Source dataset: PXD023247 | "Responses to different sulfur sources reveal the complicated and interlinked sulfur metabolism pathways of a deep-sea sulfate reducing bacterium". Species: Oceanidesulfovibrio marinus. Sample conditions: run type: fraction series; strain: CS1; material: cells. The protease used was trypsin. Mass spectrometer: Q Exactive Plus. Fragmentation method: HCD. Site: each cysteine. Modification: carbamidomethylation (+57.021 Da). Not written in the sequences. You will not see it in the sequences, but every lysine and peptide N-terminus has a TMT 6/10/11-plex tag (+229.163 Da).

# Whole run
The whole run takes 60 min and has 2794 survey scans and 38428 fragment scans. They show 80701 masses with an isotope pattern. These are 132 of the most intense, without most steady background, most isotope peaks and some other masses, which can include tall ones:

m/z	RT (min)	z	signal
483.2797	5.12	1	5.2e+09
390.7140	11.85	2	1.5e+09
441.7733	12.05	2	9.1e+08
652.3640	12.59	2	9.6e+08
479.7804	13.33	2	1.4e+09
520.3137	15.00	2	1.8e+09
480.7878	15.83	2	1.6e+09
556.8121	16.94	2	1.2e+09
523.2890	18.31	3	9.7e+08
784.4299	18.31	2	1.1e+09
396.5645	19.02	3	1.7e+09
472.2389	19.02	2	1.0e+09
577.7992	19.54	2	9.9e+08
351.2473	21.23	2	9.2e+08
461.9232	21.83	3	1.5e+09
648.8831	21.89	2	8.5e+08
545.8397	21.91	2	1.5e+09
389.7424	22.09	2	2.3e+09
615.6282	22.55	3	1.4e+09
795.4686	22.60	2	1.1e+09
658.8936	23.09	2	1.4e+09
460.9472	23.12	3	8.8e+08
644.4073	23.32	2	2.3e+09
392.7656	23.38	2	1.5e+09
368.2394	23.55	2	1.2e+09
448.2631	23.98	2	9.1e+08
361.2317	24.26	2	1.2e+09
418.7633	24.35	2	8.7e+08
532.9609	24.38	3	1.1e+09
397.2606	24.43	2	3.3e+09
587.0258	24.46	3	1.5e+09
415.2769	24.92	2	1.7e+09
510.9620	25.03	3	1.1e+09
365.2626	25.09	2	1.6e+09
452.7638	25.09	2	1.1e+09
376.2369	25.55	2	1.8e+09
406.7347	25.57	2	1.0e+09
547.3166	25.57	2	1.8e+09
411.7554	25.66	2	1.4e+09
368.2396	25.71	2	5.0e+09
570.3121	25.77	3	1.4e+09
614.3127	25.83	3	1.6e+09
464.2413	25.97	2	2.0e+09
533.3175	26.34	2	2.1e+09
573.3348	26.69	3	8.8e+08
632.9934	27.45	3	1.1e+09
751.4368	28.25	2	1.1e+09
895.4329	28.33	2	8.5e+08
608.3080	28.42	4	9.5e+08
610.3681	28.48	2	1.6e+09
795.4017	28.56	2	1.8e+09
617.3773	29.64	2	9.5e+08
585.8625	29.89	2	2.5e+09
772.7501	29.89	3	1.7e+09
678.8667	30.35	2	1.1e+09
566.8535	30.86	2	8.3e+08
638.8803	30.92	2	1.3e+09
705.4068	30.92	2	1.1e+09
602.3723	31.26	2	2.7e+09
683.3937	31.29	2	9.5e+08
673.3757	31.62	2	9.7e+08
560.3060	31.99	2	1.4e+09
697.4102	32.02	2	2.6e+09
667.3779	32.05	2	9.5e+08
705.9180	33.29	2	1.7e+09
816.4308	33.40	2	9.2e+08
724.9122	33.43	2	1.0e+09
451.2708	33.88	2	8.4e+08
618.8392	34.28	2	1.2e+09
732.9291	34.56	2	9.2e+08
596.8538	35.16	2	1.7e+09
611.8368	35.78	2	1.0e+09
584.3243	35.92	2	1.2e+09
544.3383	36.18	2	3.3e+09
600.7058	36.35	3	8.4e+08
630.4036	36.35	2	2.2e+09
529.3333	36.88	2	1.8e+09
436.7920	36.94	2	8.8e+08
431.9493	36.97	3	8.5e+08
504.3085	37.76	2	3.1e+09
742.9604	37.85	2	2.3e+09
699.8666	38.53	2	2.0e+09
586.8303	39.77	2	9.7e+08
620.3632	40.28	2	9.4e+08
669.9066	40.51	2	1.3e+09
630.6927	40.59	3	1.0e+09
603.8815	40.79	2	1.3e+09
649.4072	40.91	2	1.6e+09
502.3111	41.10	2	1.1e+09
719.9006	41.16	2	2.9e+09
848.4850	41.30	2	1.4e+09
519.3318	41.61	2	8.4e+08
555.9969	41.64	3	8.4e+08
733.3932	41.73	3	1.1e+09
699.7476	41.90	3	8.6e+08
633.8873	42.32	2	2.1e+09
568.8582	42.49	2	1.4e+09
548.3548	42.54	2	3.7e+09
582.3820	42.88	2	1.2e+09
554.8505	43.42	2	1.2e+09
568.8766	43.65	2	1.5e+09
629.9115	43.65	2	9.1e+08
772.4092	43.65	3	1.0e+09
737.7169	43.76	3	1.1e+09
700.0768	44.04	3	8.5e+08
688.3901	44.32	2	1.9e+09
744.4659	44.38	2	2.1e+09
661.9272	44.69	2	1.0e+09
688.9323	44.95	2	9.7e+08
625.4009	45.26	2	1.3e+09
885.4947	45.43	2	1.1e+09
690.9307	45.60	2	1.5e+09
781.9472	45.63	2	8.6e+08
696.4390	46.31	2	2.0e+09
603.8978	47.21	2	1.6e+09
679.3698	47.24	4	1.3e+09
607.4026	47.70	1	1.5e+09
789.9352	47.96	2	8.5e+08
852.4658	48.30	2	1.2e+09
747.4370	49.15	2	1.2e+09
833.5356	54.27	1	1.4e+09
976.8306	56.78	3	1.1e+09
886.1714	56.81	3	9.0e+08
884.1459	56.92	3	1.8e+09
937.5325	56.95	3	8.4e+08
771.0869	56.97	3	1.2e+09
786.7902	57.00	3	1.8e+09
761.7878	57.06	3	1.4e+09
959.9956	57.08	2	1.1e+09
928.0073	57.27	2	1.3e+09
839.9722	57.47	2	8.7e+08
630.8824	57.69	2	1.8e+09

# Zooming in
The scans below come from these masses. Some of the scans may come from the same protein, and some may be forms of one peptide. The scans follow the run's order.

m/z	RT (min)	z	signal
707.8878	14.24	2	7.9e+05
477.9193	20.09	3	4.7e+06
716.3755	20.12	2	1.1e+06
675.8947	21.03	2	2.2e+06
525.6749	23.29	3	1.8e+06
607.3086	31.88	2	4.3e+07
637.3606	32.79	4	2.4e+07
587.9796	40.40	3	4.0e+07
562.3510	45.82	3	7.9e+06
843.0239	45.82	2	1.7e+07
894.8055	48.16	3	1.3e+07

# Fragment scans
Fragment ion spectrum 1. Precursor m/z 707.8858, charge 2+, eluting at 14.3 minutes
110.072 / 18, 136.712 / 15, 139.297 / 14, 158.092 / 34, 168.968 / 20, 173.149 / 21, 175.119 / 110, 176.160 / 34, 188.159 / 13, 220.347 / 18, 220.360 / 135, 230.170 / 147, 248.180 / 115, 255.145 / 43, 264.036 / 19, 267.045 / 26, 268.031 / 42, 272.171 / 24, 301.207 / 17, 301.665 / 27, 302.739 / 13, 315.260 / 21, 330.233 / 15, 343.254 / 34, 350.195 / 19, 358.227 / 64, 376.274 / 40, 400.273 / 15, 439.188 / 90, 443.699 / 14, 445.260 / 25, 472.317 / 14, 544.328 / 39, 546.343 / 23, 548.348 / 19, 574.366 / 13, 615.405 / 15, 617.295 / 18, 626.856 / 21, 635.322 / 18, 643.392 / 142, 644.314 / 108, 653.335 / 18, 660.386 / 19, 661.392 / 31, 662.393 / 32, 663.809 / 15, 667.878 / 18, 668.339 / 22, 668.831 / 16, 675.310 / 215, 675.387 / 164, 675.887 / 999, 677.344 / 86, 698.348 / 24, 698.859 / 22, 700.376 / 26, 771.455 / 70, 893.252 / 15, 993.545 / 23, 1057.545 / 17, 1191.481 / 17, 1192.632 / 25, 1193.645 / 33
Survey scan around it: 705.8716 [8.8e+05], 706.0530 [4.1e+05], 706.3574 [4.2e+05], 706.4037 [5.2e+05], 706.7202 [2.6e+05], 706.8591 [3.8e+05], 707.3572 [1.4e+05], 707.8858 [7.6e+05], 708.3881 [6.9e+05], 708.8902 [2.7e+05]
Candidates, best first: no reliable match

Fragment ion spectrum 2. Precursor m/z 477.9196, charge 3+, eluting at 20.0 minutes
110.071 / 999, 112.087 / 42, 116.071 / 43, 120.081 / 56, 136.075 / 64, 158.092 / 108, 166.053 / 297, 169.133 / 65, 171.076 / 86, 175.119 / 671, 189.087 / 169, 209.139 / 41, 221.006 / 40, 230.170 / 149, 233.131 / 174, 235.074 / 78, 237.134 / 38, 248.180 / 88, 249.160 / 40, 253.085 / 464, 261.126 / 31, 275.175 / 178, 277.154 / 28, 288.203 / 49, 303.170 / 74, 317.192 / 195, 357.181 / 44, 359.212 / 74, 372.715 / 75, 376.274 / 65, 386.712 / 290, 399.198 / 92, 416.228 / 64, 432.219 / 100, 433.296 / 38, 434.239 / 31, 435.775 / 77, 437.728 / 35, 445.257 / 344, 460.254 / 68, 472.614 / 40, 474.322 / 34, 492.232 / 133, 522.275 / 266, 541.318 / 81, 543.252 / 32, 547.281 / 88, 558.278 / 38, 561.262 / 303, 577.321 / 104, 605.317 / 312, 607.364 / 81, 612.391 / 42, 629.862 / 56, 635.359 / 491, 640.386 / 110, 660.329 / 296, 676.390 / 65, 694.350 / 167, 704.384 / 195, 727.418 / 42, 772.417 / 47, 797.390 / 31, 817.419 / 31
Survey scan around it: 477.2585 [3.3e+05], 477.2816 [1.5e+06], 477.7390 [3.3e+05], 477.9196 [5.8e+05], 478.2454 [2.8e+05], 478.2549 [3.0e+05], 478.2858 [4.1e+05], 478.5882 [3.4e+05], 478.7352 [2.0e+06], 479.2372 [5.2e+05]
Candidates, best first:
1. EYIHVEDAAR (prob. 0.99)
Source protein: NAD(P)-dependent oxidoreductase (E8L03_08990, A0ABX6NKT1)
Ion assignments: 110.071 -> imm H, 112.087 -> imm R-17, 136.075 -> imm Y, 158.092 -> y1-17, 175.119 -> y1, 209.139 -> internal HV-28, 230.170 -> whole tag, 237.134 -> internal HV, 249.160 -> internal YI-28, 277.154 -> internal YI, 317.192 -> y3, 359.212 -> b1, 386.712 -> b4^2+, 399.198 -> y7^2+, 432.219 -> y4, 522.275 -> b2, 543.252 -> y5-18, 558.278 -> b7^2+, 561.262 -> y5, 607.364 -> a3, 635.359 -> b3, 660.329 -> y6, 772.417 -> b4, 797.390 -> y7

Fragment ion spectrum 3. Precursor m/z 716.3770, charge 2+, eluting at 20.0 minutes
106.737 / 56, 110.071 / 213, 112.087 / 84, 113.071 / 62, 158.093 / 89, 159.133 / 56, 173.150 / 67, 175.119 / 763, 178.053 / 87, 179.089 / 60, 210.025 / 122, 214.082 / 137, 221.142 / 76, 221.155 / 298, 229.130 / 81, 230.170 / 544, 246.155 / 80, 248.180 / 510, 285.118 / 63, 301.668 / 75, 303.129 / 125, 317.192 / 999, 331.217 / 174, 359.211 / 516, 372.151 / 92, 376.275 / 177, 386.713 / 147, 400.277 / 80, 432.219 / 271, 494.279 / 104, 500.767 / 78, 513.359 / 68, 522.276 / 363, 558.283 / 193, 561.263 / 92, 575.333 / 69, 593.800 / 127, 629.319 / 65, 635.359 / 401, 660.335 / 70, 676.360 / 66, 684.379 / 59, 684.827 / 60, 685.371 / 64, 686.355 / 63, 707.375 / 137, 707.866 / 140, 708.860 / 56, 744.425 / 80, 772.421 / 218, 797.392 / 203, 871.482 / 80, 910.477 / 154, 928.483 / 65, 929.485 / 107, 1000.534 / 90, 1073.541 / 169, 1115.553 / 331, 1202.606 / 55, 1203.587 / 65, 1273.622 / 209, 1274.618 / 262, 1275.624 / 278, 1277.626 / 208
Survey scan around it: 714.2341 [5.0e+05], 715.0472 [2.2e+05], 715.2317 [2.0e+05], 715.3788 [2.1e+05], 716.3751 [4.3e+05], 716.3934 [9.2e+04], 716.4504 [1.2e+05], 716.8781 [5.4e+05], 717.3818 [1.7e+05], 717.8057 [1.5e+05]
Same neutral mass as scan 2, at another charge and at about the same time. The peaks in common include that scan's b4, b7^2+, y1, y3, y4, y5, y6 and y7.
Candidates, best first:
1. EYIHVEDAAR (prob. 0.99)
Source protein: NAD(P)-dependent oxidoreductase (E8L03_08990, A0ABX6NKT1)
Ion assignments: 110.071 -> imm H, 112.087 -> imm R-17, 158.093 -> y1-17, 175.119 -> y1, 229.130 -> y2-17, 230.170 -> whole tag, 246.155 -> y2, 317.192 -> y3, 331.217 -> a1, 359.211 -> b1, 432.219 -> y4, 494.279 -> a2, 500.767 -> b6^2+, 522.276 -> b2, 558.283 -> b7^2+, 561.263 -> y5, 593.800 -> b8^2+, 629.319 -> b9^2+, 635.359 -> b3, 660.335 -> y6, 707.375 -> prec-18^2+, 707.866 -> prec-17^2+, 744.425 -> a4, 772.421 -> b4, 797.392 -> y7, 871.482 -> b5, 910.477 -> y8, 1000.534 -> b6, 1073.541 -> y9, 1115.553 -> b7

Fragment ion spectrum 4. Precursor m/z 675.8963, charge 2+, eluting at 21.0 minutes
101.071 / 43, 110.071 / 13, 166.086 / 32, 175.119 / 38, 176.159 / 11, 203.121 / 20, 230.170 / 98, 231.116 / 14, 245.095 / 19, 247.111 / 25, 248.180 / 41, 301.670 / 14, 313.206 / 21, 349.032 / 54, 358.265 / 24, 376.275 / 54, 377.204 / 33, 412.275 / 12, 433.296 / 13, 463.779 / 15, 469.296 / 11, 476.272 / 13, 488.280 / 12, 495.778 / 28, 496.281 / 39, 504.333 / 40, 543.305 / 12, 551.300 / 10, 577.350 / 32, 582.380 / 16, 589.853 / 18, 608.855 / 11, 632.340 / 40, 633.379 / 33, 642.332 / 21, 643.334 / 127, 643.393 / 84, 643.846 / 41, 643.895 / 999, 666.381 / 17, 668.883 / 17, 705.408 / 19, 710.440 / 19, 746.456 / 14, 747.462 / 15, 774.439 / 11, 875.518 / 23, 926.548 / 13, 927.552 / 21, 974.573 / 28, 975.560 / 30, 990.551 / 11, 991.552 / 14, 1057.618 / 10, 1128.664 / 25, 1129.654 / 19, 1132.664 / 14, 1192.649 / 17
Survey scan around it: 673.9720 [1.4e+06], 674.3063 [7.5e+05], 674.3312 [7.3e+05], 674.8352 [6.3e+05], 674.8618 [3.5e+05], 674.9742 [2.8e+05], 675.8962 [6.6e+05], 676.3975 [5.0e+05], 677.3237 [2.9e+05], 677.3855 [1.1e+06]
Candidates, best first:
1. M(ox)VGLQGSGK (prob. 0.80)
Source protein: Signal recognition particle protein (ffh, A0A6P1ZKA0), if the peptide is right
Ion assignments: 101.071 -> imm Q, 230.170 -> whole tag, 358.265 -> y1-18, 376.275 -> y1, 377.204 -> b1, 412.275 -> b2-64, 433.296 -> y2, 469.296 -> b3-64, 476.272 -> b2, 577.350 -> y4, 582.380 -> b4-64, 643.895 -> prec-64^2+, 705.408 -> y5, 710.440 -> b5-64, 774.439 -> b5, 875.518 -> y7, 974.573 -> y8

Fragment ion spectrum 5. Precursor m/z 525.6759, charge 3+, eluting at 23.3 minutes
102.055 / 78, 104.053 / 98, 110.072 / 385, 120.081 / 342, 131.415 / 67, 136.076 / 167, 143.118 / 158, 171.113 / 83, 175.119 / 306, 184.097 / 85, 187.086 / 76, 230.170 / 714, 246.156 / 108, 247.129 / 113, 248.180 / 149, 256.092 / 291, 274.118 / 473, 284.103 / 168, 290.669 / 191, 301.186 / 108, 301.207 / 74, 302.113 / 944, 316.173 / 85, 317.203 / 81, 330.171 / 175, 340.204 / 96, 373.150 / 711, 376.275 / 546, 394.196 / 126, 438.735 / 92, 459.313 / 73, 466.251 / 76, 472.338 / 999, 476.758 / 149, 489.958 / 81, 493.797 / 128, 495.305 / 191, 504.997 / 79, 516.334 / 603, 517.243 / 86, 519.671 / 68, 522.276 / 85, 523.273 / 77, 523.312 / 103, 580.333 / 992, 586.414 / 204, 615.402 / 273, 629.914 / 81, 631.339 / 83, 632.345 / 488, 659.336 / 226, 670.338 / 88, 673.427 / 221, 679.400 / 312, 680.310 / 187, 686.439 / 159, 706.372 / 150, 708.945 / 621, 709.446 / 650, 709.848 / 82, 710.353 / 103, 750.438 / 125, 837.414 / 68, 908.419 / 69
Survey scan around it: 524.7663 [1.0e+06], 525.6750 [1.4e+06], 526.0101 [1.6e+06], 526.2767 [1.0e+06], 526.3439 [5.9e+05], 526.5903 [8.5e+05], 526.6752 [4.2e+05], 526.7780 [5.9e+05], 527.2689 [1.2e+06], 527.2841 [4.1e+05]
Candidates, best first:
1. SVTDKPIK (prob. 0.95)
Source protein: Signal recognition particle protein (ffh, A0A6P1ZKA0)
Ion assignments: 230.170 -> whole tag, 317.203 -> b1, 376.275 -> y1, 472.338 -> y4^2+, 495.305 -> b5^2+, 519.671 -> prec-18^3+, 586.414 -> y3, 629.914 -> y7^2+, 632.345 -> b4

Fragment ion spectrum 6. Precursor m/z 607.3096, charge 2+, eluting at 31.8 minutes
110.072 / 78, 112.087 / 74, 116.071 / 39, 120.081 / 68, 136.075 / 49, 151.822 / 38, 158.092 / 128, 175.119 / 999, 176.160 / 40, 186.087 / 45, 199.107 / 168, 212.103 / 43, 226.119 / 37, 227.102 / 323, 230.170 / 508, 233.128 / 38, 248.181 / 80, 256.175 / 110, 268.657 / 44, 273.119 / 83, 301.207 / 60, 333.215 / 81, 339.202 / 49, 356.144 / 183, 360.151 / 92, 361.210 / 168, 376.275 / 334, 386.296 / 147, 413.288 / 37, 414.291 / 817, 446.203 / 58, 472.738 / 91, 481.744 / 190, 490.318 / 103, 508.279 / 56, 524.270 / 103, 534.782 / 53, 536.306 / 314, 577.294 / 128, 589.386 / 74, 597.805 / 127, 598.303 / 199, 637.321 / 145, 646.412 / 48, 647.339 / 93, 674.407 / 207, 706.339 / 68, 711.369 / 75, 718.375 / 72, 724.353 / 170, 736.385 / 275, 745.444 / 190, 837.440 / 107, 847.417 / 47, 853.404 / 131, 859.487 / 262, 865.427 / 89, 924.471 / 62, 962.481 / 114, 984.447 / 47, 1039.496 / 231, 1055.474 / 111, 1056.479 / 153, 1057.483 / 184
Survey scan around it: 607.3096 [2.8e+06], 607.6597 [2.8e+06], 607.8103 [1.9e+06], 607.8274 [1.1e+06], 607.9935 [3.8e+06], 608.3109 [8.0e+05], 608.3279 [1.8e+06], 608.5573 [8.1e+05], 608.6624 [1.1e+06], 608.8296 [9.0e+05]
Candidates, best first:
1. MFESLSDR (prob. 0.99)
Source protein: Signal recognition particle protein (ffh, A0A6P1ZKA0)
Ion assignments: 112.087 -> imm R-17, 120.081 -> imm F, 158.092 -> y1-17, 175.119 -> y1, 230.170 -> whole tag, 273.119 -> y2-17, 333.215 -> a1, 360.151 -> y3-17, 361.210 -> b1, 508.279 -> b2, 577.294 -> y5, 598.303 -> prec-18^2+, 637.321 -> b3, 706.339 -> y6, 724.353 -> b4, 837.440 -> b5, 853.404 -> y7, 924.471 -> b6, 1039.496 -> b7

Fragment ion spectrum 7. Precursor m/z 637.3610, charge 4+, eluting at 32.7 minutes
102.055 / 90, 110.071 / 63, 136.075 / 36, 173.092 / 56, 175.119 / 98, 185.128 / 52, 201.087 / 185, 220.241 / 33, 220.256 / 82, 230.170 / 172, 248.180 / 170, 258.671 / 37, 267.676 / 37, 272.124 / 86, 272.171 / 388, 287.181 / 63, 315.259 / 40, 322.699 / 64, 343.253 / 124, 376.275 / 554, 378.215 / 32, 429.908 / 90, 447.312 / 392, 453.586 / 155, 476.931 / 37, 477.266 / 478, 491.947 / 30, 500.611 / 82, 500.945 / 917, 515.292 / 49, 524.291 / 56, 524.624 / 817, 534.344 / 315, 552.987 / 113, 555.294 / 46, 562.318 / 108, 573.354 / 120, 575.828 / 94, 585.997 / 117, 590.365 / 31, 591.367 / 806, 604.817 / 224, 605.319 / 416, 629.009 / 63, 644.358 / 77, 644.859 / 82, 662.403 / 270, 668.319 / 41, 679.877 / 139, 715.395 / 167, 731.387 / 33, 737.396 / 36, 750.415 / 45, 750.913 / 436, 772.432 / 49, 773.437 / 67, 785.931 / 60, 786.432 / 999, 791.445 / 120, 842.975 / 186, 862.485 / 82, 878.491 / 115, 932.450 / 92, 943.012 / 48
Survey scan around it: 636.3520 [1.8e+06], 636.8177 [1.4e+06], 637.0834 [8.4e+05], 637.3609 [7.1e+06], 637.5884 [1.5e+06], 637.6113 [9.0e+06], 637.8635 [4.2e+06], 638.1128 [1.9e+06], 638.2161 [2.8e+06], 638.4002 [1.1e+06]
Candidates, best first: no peptide assigned

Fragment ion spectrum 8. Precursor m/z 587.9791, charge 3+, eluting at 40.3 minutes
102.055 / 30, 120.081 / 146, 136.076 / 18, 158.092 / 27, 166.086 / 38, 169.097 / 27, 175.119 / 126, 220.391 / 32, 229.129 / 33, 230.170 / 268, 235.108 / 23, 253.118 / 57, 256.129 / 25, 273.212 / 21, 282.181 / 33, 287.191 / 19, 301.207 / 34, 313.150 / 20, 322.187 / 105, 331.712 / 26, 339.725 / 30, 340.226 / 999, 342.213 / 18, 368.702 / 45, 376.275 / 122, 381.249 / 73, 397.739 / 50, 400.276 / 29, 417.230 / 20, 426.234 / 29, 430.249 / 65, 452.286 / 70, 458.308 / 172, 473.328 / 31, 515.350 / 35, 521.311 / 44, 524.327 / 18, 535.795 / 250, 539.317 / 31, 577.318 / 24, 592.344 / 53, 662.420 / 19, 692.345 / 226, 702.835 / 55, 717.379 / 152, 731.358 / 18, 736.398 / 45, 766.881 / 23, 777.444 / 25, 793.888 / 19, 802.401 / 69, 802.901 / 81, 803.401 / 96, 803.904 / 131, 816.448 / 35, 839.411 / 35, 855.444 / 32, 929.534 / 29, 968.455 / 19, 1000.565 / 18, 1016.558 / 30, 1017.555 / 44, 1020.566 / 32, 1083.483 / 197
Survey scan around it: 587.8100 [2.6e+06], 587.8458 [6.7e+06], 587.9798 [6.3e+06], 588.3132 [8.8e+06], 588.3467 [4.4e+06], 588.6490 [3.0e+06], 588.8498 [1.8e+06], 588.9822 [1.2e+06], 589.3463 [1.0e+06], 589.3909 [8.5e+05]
Candidates, best first:
1. AEFDFEDFRK (prob. 0.99)
Source protein: Signal recognition particle protein (ffh, A0A6P1ZKA0)
Ion assignments: 102.055 -> imm E, 120.081 -> imm F, 230.170 -> whole tag, 273.212 -> a1, 301.207 -> b1, 331.712 -> y3-17^2+, 340.226 -> y3^2+, 376.275 -> y1, 397.739 -> y4^2+, 430.249 -> b2, 515.350 -> y2-17, 535.795 -> y6^2+, 577.318 -> b3, 662.420 -> y3-17, 692.345 -> b4, 731.358 -> y9^2+, 777.444 -> y4-17, 839.411 -> b5, 968.455 -> b6, 1083.483 -> b7

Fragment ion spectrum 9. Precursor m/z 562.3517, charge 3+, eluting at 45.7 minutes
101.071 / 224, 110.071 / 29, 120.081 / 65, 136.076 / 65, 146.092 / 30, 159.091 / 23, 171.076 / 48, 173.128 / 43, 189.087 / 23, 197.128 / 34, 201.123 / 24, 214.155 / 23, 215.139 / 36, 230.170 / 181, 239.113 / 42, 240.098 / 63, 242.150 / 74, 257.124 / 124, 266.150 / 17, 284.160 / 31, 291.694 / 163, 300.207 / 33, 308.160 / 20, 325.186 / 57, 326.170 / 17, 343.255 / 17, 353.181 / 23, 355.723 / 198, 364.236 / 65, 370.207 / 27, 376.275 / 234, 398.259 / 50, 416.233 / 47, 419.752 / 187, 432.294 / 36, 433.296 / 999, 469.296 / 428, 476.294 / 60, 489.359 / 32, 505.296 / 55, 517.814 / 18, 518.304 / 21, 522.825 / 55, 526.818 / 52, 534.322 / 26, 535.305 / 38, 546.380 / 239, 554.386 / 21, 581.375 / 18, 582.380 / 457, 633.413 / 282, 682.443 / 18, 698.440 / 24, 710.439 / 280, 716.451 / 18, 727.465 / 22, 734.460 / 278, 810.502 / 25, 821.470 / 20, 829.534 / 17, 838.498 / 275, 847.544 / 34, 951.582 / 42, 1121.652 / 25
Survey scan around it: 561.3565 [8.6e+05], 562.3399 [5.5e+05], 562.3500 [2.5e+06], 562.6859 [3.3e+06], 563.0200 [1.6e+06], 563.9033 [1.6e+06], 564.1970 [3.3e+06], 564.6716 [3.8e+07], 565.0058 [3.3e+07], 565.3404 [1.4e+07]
Candidates, best first:
1. PAAIQQLTSLGK (prob. 0.99)
Source protein: Signal recognition particle protein (ffh, A0A6P1ZKA0)
Ion assignments: 101.071 -> imm Q, 171.076 -> internal TS-18, 173.128 -> internal SL-28, 189.087 -> internal TS, 197.128 -> internal LT-18, 201.123 -> internal SL, 214.155 -> internal IQ-28, 215.139 -> internal LT, 230.170 -> whole tag, 242.150 -> internal IQ, 257.124 -> internal QQ, 370.207 -> internal IQQ, 376.275 -> y1, 398.259 -> b2, 433.296 -> y2, 469.296 -> b3, 546.380 -> y3, 554.386 -> a4, 582.380 -> b4, 633.413 -> y4, 682.443 -> a5, 710.439 -> b5, 716.451 -> y5-18, 734.460 -> y5, 810.502 -> a6, 821.470 -> b6-17, 829.534 -> y6-18, 838.498 -> b6, 847.544 -> y6, 951.582 -> b7, 1121.652 -> b9-18

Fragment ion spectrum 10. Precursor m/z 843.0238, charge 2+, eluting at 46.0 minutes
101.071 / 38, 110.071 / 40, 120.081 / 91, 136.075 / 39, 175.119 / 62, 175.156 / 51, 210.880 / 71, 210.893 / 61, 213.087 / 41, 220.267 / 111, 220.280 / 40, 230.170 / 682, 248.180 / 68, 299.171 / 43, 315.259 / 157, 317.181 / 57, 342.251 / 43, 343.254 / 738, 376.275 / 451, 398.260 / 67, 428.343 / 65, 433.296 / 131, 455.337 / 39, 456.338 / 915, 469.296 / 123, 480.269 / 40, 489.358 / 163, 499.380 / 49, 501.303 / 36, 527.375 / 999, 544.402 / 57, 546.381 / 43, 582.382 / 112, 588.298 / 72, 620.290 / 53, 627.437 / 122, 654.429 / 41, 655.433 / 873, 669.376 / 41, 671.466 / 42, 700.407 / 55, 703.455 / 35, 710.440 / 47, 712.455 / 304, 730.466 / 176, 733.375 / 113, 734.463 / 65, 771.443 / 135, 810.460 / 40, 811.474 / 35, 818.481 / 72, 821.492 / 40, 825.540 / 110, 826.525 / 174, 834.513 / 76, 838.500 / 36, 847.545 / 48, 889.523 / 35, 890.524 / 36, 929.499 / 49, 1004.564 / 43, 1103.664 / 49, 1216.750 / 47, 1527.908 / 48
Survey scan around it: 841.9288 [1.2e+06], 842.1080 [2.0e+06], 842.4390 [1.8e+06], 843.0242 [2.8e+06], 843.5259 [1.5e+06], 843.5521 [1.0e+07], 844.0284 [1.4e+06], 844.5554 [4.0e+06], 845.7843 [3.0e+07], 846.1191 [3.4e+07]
Same neutral mass as scan 9, at another charge and at about the same time. Shared peaks include scan 9's b4, b5, b6, y1, y2, y3, y5 and y6.
Candidates, best first:
1. PAAIQQLTSLGK (prob. 0.90)
Source protein: Signal recognition particle protein (ffh, A0A6P1ZKA0)
Ion assignments: 101.071 -> imm Q, 230.170 -> whole tag, 376.275 -> y1, 398.260 -> b2, 433.296 -> y2, 469.296 -> b3, 546.381 -> y3, 582.382 -> b4, 710.440 -> b5, 734.463 -> y5, 834.513 -> prec-17^2+, 838.500 -> b6, 847.545 -> y6, 1103.664 -> y8, 1216.750 -> y9

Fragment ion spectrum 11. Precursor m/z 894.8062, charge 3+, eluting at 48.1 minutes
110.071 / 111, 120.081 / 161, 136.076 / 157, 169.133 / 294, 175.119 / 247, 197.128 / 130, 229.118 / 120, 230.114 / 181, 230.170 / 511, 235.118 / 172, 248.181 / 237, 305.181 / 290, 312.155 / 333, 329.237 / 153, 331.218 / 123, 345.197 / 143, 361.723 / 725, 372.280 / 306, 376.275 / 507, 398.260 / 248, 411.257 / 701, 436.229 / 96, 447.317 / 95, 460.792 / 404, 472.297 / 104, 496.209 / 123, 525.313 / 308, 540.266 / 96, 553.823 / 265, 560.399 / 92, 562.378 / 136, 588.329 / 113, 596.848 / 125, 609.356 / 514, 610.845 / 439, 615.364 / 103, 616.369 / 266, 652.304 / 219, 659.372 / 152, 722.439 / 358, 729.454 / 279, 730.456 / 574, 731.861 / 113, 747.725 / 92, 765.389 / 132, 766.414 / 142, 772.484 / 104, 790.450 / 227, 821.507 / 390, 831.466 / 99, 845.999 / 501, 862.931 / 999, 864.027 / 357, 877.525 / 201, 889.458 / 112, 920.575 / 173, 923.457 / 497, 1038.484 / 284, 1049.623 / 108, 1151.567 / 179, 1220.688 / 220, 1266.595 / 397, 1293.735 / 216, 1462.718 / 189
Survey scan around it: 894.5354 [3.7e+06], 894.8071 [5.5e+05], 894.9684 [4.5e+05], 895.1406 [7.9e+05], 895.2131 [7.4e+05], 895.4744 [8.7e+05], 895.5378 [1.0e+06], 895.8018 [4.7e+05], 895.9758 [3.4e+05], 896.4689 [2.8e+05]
Candidates, best first:
1. IEHIVVEGNPVDLDGTLSEFNR (prob. 0.99)
Source protein: Uncharacterized protein (E8L03_05825, A0ABX6NCZ7)
Ion assignments: 110.071 -> imm H, 120.081 -> imm F, 169.133 -> internal PV-28, 175.119 -> y1, 197.128 -> internal PV, 229.118 -> internal VE, 230.170 -> whole tag, 305.181 -> b3^2+, 312.155 -> internal PVD, 361.723 -> b4^2+, 411.257 -> b5^2+, 436.229 -> y3, 460.792 -> b6^2+, 472.297 -> b2, 525.313 -> b7^2+, 540.266 -> internal PVDLD, 553.823 -> b8^2+, 609.356 -> b3, 610.845 -> b9^2+, 652.304 -> y5, 659.372 -> b10^2+, 722.439 -> b4, 731.861 -> y13^2+, 765.389 -> y6, 766.414 -> b12^2+, 821.507 -> b5, 920.575 -> b6, 923.457 -> y8, 1038.484 -> y9, 1049.623 -> b7, 1151.567 -> y10, 1220.688 -> b9, 1266.595 -> y11, 1462.718 -> y13

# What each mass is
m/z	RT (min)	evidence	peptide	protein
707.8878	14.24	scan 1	not assigned	-
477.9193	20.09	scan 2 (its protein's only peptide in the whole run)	EYIHVEDAAR	NAD(P)-dependent oxidoreductase (A0ABX6NKT1) (rests on one peptide)
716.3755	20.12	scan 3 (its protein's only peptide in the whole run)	EYIHVEDAAR	NAD(P)-dependent oxidoreductase (A0ABX6NKT1) (rests on one peptide)
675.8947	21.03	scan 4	M(ox)VGLQGSGK (uncertain)	ffh, if the peptide is right
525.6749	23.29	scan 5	SVTDKPIK	ffh
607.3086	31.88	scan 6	MFESLSDR	ffh
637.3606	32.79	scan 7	not assigned	-
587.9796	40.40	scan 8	AEFDFEDFRK	ffh
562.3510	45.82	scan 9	PAAIQQLTSLGK	ffh
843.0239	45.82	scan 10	PAAIQQLTSLGK	ffh
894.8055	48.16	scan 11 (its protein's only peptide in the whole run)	IEHIVVEGNPVDLDGTLSEFNR	Uncharacterized protein (A0ABX6NCZ7) (rests on one peptide)

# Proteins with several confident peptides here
- Scans 5, 6, 8, 9 and 10: 4 peptides of Signal recognition particle protein (ffh, A0A6P1ZKA0). These scans cover residues 1-8, 142-153, 264-271 and 326-335 of its 506 residues. Scan 4 may belong here too.